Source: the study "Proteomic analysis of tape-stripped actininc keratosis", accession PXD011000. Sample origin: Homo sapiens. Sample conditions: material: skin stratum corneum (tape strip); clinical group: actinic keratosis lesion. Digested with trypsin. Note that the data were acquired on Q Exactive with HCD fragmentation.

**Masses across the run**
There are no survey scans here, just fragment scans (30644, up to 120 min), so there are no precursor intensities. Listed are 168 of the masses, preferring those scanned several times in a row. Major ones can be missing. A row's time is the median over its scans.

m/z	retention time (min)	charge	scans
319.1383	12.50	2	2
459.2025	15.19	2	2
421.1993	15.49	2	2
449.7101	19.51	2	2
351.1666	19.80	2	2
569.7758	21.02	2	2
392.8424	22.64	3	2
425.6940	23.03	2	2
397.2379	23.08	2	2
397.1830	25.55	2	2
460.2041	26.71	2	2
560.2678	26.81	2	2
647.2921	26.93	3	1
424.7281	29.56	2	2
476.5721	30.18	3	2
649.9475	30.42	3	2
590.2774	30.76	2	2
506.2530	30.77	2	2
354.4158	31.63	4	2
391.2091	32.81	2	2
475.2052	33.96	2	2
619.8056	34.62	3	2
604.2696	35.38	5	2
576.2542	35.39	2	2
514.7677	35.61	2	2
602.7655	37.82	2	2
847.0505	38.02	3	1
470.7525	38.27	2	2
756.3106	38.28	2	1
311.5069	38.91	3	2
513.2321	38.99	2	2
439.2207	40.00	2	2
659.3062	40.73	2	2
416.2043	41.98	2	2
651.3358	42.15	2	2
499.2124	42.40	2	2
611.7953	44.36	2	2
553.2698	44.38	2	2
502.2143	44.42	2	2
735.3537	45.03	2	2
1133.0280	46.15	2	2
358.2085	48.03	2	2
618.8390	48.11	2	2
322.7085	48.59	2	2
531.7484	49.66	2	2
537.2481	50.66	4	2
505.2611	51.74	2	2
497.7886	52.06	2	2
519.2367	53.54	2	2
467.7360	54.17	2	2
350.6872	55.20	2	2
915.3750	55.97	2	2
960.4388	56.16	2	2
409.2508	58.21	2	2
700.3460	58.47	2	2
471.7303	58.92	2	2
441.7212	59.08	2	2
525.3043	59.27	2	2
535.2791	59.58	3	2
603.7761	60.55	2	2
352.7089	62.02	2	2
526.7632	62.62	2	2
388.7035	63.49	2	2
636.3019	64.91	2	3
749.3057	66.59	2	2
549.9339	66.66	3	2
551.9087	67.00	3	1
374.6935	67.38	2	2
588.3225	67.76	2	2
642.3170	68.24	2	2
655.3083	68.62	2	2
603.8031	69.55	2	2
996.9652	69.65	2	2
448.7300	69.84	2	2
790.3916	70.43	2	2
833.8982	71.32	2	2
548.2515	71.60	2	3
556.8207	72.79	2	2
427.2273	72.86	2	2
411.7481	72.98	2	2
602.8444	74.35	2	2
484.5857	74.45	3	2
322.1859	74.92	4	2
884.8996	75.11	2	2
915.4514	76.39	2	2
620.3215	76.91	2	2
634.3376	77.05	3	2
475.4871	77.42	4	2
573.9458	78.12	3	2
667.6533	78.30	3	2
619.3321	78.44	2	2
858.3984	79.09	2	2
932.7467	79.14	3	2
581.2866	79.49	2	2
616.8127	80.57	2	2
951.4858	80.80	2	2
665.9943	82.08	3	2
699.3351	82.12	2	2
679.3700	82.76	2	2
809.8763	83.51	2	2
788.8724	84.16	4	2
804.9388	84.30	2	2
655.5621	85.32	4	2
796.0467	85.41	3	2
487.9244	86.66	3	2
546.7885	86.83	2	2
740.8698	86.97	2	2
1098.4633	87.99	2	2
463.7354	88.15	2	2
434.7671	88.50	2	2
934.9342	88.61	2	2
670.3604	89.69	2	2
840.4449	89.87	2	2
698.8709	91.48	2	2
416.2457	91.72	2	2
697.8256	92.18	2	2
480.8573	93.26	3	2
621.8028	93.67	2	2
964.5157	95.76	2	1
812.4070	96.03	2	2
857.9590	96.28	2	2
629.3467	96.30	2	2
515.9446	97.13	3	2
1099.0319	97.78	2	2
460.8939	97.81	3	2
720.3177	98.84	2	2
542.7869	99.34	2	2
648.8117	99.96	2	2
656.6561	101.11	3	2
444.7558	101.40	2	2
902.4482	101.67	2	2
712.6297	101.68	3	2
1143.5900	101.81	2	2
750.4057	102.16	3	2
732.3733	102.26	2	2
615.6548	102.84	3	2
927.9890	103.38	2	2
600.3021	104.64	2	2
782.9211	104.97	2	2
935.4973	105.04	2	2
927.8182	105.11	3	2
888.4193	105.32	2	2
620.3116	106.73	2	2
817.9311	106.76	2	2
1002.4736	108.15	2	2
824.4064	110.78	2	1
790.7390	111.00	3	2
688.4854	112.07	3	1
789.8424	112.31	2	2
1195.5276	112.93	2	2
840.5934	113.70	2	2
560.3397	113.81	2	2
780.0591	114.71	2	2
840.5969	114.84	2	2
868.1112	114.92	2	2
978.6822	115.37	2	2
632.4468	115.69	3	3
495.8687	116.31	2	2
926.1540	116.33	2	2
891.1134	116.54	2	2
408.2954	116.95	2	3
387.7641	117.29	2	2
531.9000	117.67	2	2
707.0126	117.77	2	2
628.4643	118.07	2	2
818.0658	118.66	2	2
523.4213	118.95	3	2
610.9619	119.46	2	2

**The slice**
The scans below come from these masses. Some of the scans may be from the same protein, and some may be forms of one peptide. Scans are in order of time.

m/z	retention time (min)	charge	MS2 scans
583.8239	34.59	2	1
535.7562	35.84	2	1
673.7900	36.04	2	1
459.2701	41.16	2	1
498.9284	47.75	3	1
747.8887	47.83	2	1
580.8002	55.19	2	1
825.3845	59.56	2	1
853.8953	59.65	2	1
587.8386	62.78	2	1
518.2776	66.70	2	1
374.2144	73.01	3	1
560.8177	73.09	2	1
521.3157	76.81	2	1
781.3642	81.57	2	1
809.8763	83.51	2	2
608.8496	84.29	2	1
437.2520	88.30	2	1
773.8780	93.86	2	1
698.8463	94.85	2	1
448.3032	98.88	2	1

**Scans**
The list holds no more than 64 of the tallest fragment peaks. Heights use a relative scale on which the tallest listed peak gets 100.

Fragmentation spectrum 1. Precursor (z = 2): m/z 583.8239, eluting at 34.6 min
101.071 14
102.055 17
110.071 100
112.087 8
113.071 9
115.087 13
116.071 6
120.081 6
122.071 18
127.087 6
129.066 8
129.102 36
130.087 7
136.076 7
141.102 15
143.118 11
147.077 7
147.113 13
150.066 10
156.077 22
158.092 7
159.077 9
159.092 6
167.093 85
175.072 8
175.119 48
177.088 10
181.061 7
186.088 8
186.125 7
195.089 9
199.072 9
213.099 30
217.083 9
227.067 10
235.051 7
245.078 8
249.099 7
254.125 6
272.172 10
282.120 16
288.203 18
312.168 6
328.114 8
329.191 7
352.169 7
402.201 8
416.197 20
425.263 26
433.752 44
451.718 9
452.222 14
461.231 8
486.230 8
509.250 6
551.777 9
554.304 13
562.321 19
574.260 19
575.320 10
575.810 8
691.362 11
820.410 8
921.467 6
Match: [+57.0215]-KDVGRPQPGR [very weak, 20%]; KD[+57.0215]VGRPQPGR [very weak, 15%]
The site of the modification is ambiguous.
Ion assignments, taking the likeliest candidate: 101.07 = imm(Q), 112.09 = imm(R-NH3), 158.09 = y1-NH3, 175.12 = y1, 186.13 = b1, 312.17 = y3-NH3, 329.19 = y3, 433.75 = y8(2+), 554.30 = y5

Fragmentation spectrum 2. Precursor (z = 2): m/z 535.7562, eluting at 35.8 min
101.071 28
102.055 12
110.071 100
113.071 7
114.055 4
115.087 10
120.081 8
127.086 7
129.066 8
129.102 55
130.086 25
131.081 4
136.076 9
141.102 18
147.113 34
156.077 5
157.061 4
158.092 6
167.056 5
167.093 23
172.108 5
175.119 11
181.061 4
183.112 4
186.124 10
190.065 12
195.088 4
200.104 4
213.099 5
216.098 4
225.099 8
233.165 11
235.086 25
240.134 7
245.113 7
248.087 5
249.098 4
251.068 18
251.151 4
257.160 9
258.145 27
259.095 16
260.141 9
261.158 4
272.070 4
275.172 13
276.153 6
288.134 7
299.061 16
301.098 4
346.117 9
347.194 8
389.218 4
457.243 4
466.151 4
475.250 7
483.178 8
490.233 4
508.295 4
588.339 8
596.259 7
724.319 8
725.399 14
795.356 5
Match: [+57.0215]-C[+57.0215]QHLQAEK [moderate, 70%]
Ion assignments: 101.07 = imm(Q), 102.06 = imm(E), 110.07 = imm(H), 129.10 = y1-H2O, 130.09 = y1-NH3, 147.11 = y1, 190.07 = a1, 258.15 = y2-H2O, 276.15 = y2, 346.12 = b2, 347.19 = y3, 457.24 = y4-H2O, 466.15 = b3-NH3, 475.25 = y4, 483.18 = b3, 588.34 = y5, 596.26 = b4, 724.32 = b5, 725.40 = y6, 795.36 = b6

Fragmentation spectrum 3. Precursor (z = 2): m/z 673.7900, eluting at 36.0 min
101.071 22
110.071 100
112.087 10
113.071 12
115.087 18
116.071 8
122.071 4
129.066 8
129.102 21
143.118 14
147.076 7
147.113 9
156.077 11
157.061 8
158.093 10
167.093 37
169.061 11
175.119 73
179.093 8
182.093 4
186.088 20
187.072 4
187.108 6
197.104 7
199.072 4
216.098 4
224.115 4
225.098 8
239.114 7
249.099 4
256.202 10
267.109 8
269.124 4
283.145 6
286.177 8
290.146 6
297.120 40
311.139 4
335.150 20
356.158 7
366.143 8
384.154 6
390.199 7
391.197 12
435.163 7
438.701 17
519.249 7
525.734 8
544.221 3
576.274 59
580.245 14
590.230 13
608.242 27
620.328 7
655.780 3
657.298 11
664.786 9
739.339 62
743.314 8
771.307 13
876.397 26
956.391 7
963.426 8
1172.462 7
Match: [-17.0265]-QGQSSHYGQTDR [very strong, 99%]
Ion assignments: 101.07 = imm(Q), 110.07 = imm(H), 112.09 = imm(R-NH3), 158.09 = y1-NH3, 169.06 = b2, 175.12 = y1, 186.09 = int GQ, 197.10 = int SH-CO, 216.10 = int QS, 225.10 = int SH, 269.12 = a3, 290.15 = y2, 297.12 = b3, 356.16 = a4, 366.14 = b4-H2O, 384.15 = b4, 391.20 = y3, 438.70 = y7(2+), 519.25 = y4, 525.73 = y9(2+), 576.27 = y5, 580.25 = a6, 590.23 = b6-H2O, 608.24 = b6, 664.79 = p-H2O(2+), 739.34 = y6, 743.31 = a7, 771.31 = b7, 876.40 = y7, 956.39 = b9, 963.43 = y8, 1172.46 = b11

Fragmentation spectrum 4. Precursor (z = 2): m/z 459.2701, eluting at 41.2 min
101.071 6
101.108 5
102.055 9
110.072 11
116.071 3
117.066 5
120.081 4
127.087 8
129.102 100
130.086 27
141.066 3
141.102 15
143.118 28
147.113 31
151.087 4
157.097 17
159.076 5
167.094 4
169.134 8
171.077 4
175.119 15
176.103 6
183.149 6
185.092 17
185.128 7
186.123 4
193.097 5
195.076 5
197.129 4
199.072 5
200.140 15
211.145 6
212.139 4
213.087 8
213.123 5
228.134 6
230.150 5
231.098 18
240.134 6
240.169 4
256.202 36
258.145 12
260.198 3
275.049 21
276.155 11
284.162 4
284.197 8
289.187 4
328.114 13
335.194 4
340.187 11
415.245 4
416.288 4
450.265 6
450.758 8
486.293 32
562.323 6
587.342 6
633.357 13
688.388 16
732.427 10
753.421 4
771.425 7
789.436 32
Match: KTTTPLEK [very strong, 99%]
Ion assignments: 101.11 = a1, 102.06 = imm(E), 129.10 = y1-H2O, 130.09 = y1-NH3, 147.11 = y1, 212.14 = b2-H2O, 213.12 = b2-NH3, 230.15 = b2, 258.15 = y2-H2O, 276.16 = y2, 340.19 = int PLE, 450.27 = p-H2O(2+), 450.76 = p-NH3(2+), 486.29 = y4, 587.34 = y5, 688.39 = y6, 753.42 = b7-H2O, 771.43 = b7, 789.44 = y7

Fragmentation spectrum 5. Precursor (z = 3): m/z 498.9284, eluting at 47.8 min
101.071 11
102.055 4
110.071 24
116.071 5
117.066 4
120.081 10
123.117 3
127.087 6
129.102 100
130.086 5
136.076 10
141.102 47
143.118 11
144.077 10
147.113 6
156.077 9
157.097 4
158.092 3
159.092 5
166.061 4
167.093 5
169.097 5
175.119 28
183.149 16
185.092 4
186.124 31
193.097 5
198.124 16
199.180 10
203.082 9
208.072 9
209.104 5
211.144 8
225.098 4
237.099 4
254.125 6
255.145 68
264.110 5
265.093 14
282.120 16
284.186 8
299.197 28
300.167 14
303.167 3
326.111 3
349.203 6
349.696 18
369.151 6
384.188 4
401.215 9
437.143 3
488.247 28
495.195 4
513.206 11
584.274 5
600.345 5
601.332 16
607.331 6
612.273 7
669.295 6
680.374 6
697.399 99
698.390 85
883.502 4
Match: [+57.0215]-SHSSGVGKPLSPER [weak, 50%]; SH[+57.0215]SSGVGKPLSPER [very weak, 20%]
The site of the modification is ambiguous.
Ion assignments, taking the likeliest candidate: 102.06 = imm(E), 110.07 = imm(H), 117.07 = a1, 158.09 = y1-NH3, 175.12 = y1, 254.13 = a2, 264.11 = b2-H2O, 282.12 = b2, 349.70 = y6(2+), 369.15 = b3, 384.19 = y3-NH3, 401.22 = y3, 488.25 = y4, 495.20 = b5-H2O, 513.21 = b5, 601.33 = y5, 607.33 = y12(2+), 612.27 = b6, 669.30 = b7, 680.37 = y6-H2O, 698.39 = y6, 883.50 = y8

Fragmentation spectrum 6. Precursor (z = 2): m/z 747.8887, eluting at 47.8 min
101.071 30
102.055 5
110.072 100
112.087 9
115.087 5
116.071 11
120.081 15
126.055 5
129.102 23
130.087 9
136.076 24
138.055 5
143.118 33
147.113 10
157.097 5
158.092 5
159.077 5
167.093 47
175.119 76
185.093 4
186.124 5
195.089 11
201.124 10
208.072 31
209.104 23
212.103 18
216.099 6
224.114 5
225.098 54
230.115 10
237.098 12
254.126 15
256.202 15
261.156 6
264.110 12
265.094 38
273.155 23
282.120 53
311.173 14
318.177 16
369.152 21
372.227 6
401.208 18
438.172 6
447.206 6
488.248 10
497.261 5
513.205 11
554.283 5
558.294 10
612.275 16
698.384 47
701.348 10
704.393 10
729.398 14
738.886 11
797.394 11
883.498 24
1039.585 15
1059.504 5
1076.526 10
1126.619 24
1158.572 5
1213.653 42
Match: SH[+57.0215]SSGVGKPLSPER [weak, 40%]; [+57.0215]-SHSSGVGKPLSPER [very weak, 30%]
The site of the modification is ambiguous.
Ion assignments, taking the likeliest candidate: 102.06 = imm(E), 110.07 = imm(H), 112.09 = imm(R-NH3), 129.10 = int GV-CO, 157.10 = int GV, 158.09 = y1-NH3, 175.12 = y1, 185.09 = int SP, 186.12 = int GK, 201.12 = int LS, 254.13 = a2, 264.11 = b2-H2O, 282.12 = b2, 369.15 = b3, 438.17 = b4-H2O, 488.25 = y4, 513.21 = b5, 612.28 = b6, 698.38 = y6, 738.89 = p-H2O(2+), 797.39 = b8, 883.50 = y8, 1039.59 = y10, 1126.62 = y11, 1213.65 = y12

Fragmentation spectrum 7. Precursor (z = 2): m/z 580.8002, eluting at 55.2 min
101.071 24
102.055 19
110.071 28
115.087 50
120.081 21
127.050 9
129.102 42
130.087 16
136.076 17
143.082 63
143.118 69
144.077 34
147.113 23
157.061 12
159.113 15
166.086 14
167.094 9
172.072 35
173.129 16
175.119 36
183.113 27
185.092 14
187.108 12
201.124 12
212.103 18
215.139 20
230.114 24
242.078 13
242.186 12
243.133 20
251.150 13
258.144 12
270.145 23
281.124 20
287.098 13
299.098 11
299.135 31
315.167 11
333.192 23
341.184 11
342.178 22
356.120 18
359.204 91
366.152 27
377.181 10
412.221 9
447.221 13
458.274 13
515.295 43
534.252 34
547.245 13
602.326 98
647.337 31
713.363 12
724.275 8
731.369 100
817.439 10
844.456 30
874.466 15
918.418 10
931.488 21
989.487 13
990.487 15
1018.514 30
Match: [+57.0215]-ASTLESGVPSR [weak, 40%]; [+57.0215]-ATSLESGVPSR [very weak, 30%]
The peaks leave doubt about the order of one residue pair.
Ion assignments, taking the likeliest candidate: 101.07 = a1, 102.06 = imm(E), 175.12 = y1, 299.14 = b3-H2O, 341.18 = int SGVP, 342.18 = y3-NH3, 359.20 = y3, 412.22 = b4-H2O, 458.27 = y4, 515.30 = y5, 602.33 = y6, 713.36 = y7-H2O, 731.37 = y7, 844.46 = y8

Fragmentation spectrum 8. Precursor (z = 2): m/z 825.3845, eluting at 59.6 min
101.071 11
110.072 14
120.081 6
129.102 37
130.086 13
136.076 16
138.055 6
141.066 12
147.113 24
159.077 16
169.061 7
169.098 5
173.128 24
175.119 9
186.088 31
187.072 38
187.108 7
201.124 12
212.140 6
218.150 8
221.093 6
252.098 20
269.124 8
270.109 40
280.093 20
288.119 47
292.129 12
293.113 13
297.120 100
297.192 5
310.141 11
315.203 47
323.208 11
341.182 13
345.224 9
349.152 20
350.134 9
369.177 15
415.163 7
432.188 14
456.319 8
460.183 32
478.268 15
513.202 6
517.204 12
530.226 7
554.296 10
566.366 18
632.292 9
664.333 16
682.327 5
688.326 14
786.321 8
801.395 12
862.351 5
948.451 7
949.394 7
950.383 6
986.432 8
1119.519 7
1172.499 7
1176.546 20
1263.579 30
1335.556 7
Match: GETVSGGNFHGEYPAK [very strong, 99%]
Ion assignments: 110.07 = imm(H), 120.08 = imm(F), 129.10 = y1-H2O, 130.09 = y1-NH3, 136.08 = imm(Y), 147.11 = y1, 159.08 = a2, 169.06 = b2-H2O, 169.10 = int PA, 187.07 = b2, 187.11 = int VS, 201.12 = y2-NH3, 218.15 = y2, 270.11 = b3-H2O, 288.12 = b3, 293.11 = int EY, 297.19 = y3-H2O, 315.20 = y3, 350.13 = int GEY, 369.18 = b4-H2O, 478.27 = y4, 632.29 = y12(2+), 664.33 = y6, 801.40 = y7, 948.45 = y8, 986.43 = b10, 1119.52 = y10, 1172.50 = b12, 1176.55 = y11, 1263.58 = y12, 1335.56 = b13

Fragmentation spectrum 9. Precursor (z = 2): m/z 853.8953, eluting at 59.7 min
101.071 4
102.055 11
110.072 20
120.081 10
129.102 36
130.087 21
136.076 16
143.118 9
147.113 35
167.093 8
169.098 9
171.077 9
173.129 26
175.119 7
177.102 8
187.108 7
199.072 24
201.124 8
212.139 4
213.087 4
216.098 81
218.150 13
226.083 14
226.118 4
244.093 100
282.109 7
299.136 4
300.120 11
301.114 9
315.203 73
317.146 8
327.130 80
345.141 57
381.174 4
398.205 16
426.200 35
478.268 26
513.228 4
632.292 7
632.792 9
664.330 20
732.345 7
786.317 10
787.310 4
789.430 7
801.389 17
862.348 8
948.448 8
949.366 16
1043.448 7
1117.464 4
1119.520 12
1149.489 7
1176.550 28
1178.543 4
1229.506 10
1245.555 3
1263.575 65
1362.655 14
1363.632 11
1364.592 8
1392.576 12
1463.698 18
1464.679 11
Relative to scan 8, the neutral mass is about 57.02 Da heavier. The peaks in common include scan 8's y4, y6, y7, y8, y10, y11, y12 and y12(2+). Moved by the same mass: scan 8's b2 to 244.09, b3 to 345.14, b10 to 1043.45, b12 to 1229.51, b13 to 1392.58.
Match: [+57.0215]-GETVSGGNFHGEYPAK [moderate, 70%]
Ion assignments: 102.06 = imm(E), 110.07 = imm(H), 120.08 = imm(F), 129.10 = y1-H2O, 130.09 = y1-NH3, 136.08 = imm(Y), 147.11 = y1, 169.10 = int PA, 187.11 = int VS, 201.12 = y2-NH3, 216.10 = a2, 218.15 = y2, 226.08 = b2-H2O, 244.09 = b2, 315.20 = y3, 317.15 = a3, 327.13 = b3-H2O, 345.14 = b3, 426.20 = b4-H2O, 478.27 = y4, 513.23 = b5-H2O, 632.29 = y12(2+), 632.79 = y12(2+)+i, 664.33 = y6, 732.35 = y14(2+), 801.39 = y7, 948.45 = y8, 1043.45 = b10, 1119.52 = y10, 1176.55 = y11, 1229.51 = b12, 1245.56 = y12-H2O, 1263.58 = y12, 1362.66 = y13, 1364.59 = a13, 1392.58 = b13, 1463.70 = y14

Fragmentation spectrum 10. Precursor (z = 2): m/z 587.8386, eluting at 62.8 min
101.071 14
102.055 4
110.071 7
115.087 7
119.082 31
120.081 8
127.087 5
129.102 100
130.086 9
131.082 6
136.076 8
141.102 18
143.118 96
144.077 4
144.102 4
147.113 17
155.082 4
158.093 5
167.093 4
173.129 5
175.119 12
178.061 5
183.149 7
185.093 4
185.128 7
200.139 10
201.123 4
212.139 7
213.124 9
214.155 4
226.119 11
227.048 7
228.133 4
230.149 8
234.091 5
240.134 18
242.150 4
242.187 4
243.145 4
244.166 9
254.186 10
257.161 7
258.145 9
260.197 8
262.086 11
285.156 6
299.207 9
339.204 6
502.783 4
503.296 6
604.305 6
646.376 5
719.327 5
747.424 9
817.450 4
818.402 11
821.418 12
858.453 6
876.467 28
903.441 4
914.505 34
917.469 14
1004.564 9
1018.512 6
Match: [+57.0215]-LKETAESVLK [strong, 85%]
Ion assignments: 102.06 = imm(E), 129.10 = y1-H2O, 130.09 = y1-NH3, 143.12 = a1, 147.11 = y1, 242.19 = y2-H2O, 260.20 = y2, 299.21 = b2, 502.78 = y9(2+), 646.38 = y6, 747.42 = y7, 858.45 = y8-H2O, 876.47 = y8, 1004.56 = y9

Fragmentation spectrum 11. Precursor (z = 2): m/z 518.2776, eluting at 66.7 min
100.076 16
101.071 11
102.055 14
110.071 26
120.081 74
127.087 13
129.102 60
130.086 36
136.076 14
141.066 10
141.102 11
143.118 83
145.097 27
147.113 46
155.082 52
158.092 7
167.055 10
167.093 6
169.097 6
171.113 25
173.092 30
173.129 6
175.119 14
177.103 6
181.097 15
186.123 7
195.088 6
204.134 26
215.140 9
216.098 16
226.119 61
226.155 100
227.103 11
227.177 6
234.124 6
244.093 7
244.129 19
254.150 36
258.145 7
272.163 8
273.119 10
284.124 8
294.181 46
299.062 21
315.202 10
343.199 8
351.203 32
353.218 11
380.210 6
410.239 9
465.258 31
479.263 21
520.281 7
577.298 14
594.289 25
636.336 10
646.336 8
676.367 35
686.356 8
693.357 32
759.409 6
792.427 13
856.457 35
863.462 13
Match: no confident match

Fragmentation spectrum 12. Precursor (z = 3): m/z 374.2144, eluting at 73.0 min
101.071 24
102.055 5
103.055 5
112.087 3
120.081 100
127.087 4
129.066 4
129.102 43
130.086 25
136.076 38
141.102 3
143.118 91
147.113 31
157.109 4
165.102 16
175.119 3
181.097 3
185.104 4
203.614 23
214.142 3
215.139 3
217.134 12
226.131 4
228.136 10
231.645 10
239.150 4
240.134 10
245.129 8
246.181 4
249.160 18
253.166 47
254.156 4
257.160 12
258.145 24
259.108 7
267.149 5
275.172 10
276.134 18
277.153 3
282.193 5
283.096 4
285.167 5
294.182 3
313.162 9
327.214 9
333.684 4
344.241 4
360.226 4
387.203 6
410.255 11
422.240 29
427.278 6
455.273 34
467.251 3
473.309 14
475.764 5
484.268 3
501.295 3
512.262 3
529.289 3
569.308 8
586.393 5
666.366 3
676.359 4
Match: [+57.0215]-LRQPFFQK [strong, 85%]
Ion assignments: 101.07 = imm(Q), 112.09 = imm(R-NH3), 120.08 = imm(F), 129.10 = y1-H2O, 130.09 = y1-NH3, 143.12 = a1, 147.11 = y1, 217.13 = int PF-CO, 245.13 = int PF, 257.16 = y2-H2O, 258.15 = y2-NH3, 275.17 = y2, 276.13 = int FQ, 285.17 = int RQ, 327.21 = b2, 333.68 = y5(2+), 422.24 = y3, 427.28 = a3, 455.27 = b3, 467.25 = y7-NH3(2+), 475.76 = y7(2+), 529.29 = int RQPF, 569.31 = y4, 666.37 = y5

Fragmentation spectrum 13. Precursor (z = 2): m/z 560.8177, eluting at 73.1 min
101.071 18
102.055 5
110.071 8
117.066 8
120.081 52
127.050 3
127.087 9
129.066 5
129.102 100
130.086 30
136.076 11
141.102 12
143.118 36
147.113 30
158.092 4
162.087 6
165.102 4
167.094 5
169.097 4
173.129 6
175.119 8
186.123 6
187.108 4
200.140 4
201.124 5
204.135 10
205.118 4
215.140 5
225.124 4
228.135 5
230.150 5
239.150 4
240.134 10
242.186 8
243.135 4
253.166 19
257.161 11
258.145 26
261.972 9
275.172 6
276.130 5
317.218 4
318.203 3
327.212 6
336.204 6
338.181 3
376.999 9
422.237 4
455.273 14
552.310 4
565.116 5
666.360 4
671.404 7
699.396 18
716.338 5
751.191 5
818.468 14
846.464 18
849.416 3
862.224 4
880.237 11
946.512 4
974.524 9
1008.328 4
The same neutral mass as scan 12, at another charge and at about the same time. Recurring here: scan 12's b2, b3, y1, y2, y3 and y5.
Match: [+57.0215]-LRQPFFQK [weak, 55%]
Ion assignments: 101.07 = imm(Q), 120.08 = imm(F), 129.10 = y1-H2O, 130.09 = y1-NH3, 143.12 = a1, 147.11 = y1, 257.16 = y2-H2O, 258.15 = y2-NH3, 275.17 = y2, 327.21 = b2, 422.24 = y3, 455.27 = b3, 552.31 = p-NH3(2+), 666.36 = y5, 671.40 = a5, 699.40 = b5, 818.47 = a6, 846.46 = b6, 974.52 = b7

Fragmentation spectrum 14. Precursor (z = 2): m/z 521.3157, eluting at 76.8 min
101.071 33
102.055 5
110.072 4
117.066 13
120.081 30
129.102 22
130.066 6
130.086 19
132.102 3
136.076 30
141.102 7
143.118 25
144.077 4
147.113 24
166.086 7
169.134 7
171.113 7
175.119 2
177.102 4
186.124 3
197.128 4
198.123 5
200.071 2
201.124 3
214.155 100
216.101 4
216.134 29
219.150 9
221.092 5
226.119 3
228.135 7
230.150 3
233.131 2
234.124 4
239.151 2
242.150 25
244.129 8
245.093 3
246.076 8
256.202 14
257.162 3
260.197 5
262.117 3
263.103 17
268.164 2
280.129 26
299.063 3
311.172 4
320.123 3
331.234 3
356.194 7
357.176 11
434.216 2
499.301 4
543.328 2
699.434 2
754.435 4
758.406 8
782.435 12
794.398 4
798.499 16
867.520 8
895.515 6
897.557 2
Match: [+57.0215]-SVVRPWIK [moderate, 80%]
Ion assignments: 117.07 = a1, 129.10 = y1-H2O, 130.09 = y1-NH3, 147.11 = y1, 216.13 = a2, 226.12 = b2-H2O, 244.13 = b2, 260.20 = y2, 499.30 = b4, 543.33 = y4, 699.43 = y5, 754.44 = a6, 782.44 = b6, 798.50 = y6, 867.52 = a7, 895.52 = b7, 897.56 = y7

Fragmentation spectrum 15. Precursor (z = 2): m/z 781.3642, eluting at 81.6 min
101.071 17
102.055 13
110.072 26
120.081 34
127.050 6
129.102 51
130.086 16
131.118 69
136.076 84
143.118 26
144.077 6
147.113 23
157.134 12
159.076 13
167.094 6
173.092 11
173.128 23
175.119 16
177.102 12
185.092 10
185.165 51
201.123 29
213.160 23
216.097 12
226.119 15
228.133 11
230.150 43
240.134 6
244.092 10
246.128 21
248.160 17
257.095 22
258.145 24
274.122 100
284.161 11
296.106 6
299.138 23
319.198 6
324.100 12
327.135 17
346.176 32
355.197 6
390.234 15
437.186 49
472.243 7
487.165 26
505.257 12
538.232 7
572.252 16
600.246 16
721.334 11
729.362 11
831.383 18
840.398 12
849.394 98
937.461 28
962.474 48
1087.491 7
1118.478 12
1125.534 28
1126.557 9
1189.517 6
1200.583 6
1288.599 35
Match: LC[+57.0215]YYIGATDDAATK [very strong, 99%]
Ion assignments: 129.10 = y1-H2O, 130.09 = y1-NH3, 136.08 = imm(Y), 147.11 = y1, 173.09 = int AT, 230.15 = y2-H2O, 246.13 = a2, 248.16 = y2, 274.12 = b2, 296.11 = int C[+57.0215]Y-CO, 299.14 = int YY-CO, 319.20 = y3, 324.10 = int C[+57.0215]Y, 327.14 = int YY, 390.23 = y4, 437.19 = b3, 487.17 = int C[+57.0215]YY, 505.26 = y5, 572.25 = a4, 600.25 = b4, 721.33 = y7, 831.38 = y9-H2O, 849.39 = y9, 962.47 = y10, 1125.53 = y11, 1288.60 = y12

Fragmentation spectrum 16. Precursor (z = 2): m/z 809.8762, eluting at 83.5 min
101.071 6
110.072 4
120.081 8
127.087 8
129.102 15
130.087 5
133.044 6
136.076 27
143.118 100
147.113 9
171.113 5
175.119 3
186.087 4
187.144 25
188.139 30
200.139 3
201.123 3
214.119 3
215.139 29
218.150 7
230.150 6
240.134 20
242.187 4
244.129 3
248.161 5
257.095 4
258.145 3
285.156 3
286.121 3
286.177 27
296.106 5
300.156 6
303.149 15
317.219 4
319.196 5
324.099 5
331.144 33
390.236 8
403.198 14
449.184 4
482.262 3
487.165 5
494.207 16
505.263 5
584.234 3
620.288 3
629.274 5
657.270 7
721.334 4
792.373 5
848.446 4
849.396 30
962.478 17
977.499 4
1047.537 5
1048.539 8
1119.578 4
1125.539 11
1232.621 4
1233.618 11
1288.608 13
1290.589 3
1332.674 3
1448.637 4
Against scan 15, this peptide measures about 57.02 Da heavier. The peaks in common include that scan's y3, y4, y5, y7, y9, y10, y11 and y12. Shifted by that mass: that scan's b2 to 331.14, b3 to 494.21, b4 to 657.27.
Match: [+57.0215]-LC[+57.0215]YYIGATDDAATK [strong, 85%]
Ion assignments: 129.10 = y1-H2O, 130.09 = y1-NH3, 133.04 = imm(C(cam)), 136.08 = imm(Y), 143.12 = a1, 147.11 = y1, 171.11 = b1, 230.15 = y2-H2O, 244.13 = int AAT, 248.16 = y2, 296.11 = int C[+57.0215]Y-CO, 303.15 = a2, 319.20 = y3, 324.10 = int C[+57.0215]Y, 331.14 = b2, 390.24 = y4, 487.17 = int C[+57.0215]YY, 494.21 = b3, 505.26 = y5, 620.29 = y6, 629.27 = a4, 657.27 = b4, 721.33 = y7, 792.37 = y8, 849.40 = y9, 962.48 = y10, 1125.54 = y11, 1288.61 = y12, 1448.64 = y13

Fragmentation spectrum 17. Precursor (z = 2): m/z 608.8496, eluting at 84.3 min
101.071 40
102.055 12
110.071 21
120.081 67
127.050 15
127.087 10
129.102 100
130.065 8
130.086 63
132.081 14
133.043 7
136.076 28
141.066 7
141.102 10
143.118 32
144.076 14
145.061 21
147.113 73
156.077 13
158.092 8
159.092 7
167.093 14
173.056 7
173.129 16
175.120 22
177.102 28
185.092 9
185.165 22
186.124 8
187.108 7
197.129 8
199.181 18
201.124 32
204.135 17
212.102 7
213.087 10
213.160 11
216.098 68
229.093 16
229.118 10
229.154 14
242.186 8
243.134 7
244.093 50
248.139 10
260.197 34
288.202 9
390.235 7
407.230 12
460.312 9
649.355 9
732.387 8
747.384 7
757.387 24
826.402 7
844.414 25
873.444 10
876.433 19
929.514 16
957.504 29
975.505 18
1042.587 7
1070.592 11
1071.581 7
Match: [+57.0215]-SREVIDSIIK [weak, 45%]; SRE[+57.0215]VIDSIIK [very weak, 10%]; SREVID[+57.0215]SIIK [very weak, 5%]
The site of the modification is ambiguous.
Ion assignments, taking the likeliest candidate: 102.06 = imm(E), 129.10 = y1-H2O, 130.09 = y1-NH3, 145.06 = b1, 147.11 = y1, 242.19 = y2-H2O, 260.20 = y2, 460.31 = y4, 757.39 = b6, 826.40 = b7-H2O, 844.41 = b7, 957.50 = b8, 1042.59 = a9, 1070.59 = b9

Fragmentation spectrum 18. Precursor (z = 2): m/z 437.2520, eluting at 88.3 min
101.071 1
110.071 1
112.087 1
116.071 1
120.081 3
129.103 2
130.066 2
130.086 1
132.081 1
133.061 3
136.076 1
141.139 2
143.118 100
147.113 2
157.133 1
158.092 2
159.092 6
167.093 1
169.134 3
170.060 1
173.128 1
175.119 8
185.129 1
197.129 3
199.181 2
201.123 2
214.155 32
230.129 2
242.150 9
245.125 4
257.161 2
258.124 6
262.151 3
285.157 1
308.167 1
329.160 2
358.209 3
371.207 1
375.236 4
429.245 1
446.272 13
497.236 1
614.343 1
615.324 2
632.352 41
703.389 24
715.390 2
Match: [+57.0215]-IAWALSR [strong, 85%]
Ion assignments: 112.09 = imm(R-NH3), 143.12 = a1, 157.13 = int AL-CO, 158.09 = y1-NH3, 159.09 = imm(W), 173.13 = int LS-CO, 175.12 = y1, 185.13 = int AL, 201.12 = int LS, 214.16 = a2, 230.13 = int AW-CO, 242.15 = b2, 245.13 = y2-NH3, 258.12 = int AW, 262.15 = y2, 308.17 = y5-NH3(2+), 329.16 = int AWA, 358.21 = y3-NH3, 371.21 = int WAL, 375.24 = y3, 429.25 = y4-NH3, 446.27 = y4, 614.34 = y5-H2O, 615.32 = y5-NH3, 632.35 = y5, 703.39 = y6

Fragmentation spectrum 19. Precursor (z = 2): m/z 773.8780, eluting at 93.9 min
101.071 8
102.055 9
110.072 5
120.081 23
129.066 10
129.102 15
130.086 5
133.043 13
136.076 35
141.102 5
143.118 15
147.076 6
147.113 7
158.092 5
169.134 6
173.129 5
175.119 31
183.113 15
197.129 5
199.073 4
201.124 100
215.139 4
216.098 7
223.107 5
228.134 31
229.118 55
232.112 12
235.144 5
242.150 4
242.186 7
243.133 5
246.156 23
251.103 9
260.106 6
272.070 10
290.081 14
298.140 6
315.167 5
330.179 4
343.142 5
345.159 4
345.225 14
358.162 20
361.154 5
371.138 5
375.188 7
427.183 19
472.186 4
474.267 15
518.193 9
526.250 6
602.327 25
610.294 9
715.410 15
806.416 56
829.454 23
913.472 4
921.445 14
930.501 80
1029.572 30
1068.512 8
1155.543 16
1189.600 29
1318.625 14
Match: DLEC[+57.0215]VTNLQEVAR [very strong, 99%]
Ion assignments: 101.07 = imm(Q), 102.06 = imm(E), 133.04 = imm(C(cam)), 158.09 = y1-NH3, 175.12 = y1, 201.12 = a2, 215.14 = int LE-CO, 216.10 = int TN, 228.13 = int NL, 229.12 = b2, 232.11 = int C[+57.0215]V-CO, 242.15 = int LQ, 243.13 = int LE, 246.16 = y2, 260.11 = int C[+57.0215]V, 272.07 = int EC[+57.0215]-H2O, 290.08 = int EC[+57.0215], 315.17 = int VTN, 343.14 = int C[+57.0215]VT-H2O, 345.23 = y3, 358.16 = b3, 361.15 = int C[+57.0215]VT, 474.27 = y4, 518.19 = b4, 602.33 = y5, 715.41 = y6, 829.45 = y7, 913.47 = y8-NH3, 930.50 = y8, 1029.57 = y9, 1189.60 = y10

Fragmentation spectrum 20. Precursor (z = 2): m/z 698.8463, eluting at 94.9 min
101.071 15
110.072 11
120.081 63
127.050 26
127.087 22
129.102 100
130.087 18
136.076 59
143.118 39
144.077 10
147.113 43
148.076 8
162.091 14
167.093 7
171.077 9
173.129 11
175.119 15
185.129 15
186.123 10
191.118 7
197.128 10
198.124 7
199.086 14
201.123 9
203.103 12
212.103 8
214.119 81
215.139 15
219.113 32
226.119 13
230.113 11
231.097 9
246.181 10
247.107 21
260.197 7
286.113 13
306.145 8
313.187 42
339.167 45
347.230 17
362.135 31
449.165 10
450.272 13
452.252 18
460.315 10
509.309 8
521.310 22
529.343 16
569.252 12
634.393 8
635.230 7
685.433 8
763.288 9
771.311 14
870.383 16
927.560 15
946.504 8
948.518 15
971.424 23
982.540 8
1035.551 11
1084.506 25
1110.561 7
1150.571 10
Match: [+26.0157]-YGDSGEQIAGFVK [strong, 85%]
Ion assignments: 101.07 = imm(Q), 120.08 = imm(F), 129.10 = y1-H2O, 130.09 = y1-NH3, 136.08 = imm(Y), 147.11 = y1, 162.09 = a1, 219.11 = a2, 246.18 = y2, 247.11 = b2, 313.19 = int QIA, 362.14 = b3, 449.17 = b4, 450.27 = y4, 521.31 = y5, 634.39 = y6, 635.23 = b6, 763.29 = b7, 948.52 = y9, 1035.55 = y10, 1150.57 = y11

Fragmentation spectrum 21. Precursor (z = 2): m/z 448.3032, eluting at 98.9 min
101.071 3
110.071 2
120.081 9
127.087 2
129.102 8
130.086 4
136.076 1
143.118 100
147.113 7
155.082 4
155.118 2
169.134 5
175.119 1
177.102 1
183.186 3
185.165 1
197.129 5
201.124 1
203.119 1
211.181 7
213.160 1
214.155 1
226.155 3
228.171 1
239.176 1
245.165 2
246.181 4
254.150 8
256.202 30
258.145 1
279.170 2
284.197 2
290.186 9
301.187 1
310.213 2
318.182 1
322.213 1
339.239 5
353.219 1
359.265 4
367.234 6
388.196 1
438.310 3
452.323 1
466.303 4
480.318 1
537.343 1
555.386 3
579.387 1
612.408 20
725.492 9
Match: [+57.0215]-LLGPVLVK [strong, 90%]
Ion assignments: 127.09 = int GP-CO, 129.10 = y1-H2O, 130.09 = y1-NH3, 143.12 = a1, 147.11 = y1, 155.08 = int GP, 169.13 = int PV-CO, 185.17 = int VL-CO, 197.13 = int PV, 213.16 = int VL, 228.17 = y2-H2O, 246.18 = y2, 254.15 = int GPV, 256.20 = a2, 284.20 = b2, 310.21 = int PVL, 359.27 = y3, 367.23 = int LGPV, 537.34 = b5, 555.39 = y5, 612.41 = y6, 725.49 = y7

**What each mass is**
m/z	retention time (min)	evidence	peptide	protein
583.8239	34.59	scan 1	[+57.0215]-KDVGRPQPGR (only a guess)	TAGLN2, if the peptide is right
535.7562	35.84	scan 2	[+57.0215]-C[+57.0215]QHLQAEK (uncertain)	MYH9, if the peptide is right
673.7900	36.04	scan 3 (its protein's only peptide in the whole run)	[-17.0265]-QGQSSHYGQTDR	RPTN (rests on one peptide)
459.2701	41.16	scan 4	KTTTPLEK	HAL
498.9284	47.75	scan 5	[+57.0215]-SHSSGVGKPLSPER (uncertain)	HAL, if the peptide is right
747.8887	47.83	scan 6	SH[+57.0215]SSGVGKPLSPER (only a guess)	HAL, if the peptide is right
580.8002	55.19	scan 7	[+57.0215]-ASTLESGVPSR (only a guess)	-
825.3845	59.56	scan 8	GETVSGGNFHGEYPAK	HAL
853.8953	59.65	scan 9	[+57.0215]-GETVSGGNFHGEYPAK (uncertain)	HAL, if the peptide is right
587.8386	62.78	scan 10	[+57.0215]-LKETAESVLK	HSPA4
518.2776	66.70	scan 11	unassigned	-
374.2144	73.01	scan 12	[+57.0215]-LRQPFFQK	SET (or a close relative)
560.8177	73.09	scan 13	[+57.0215]-LRQPFFQK (uncertain)	SET (or a close relative), if the peptide is right
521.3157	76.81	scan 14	[+57.0215]-SVVRPWIK (uncertain)	HAL, if the peptide is right
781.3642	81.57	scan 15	LC[+57.0215]YYIGATDDAATK	MANF
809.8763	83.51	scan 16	[+57.0215]-LC[+57.0215]YYIGATDDAATK	MANF
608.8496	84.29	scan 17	[+57.0215]-SREVIDSIIK (only a guess)	HAL, if the peptide is right
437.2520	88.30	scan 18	[+57.0215]-IAWALSR	GLO1
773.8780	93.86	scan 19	DLEC[+57.0215]VTNLQEVAR	CTSA
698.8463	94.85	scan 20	[+26.0157]-YGDSGEQIAGFVK	CTSA
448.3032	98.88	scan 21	[+57.0215]-LLGPVLVK	PFDN6

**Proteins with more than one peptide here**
- Scans 4 and 8: 2 peptides of Histidine ammonia-lyase (HAL, P42357). These scans cover residues 436-451 and 571-578 of its 657 residues. Scans 5, 6, 9, 14 and 17 may belong here too.
- Scans 19 and 20: 2 peptides of Lysosomal protective protein (CTSA, P10619). These scans cover residues 253-265 and 430-442 of its 480 residues.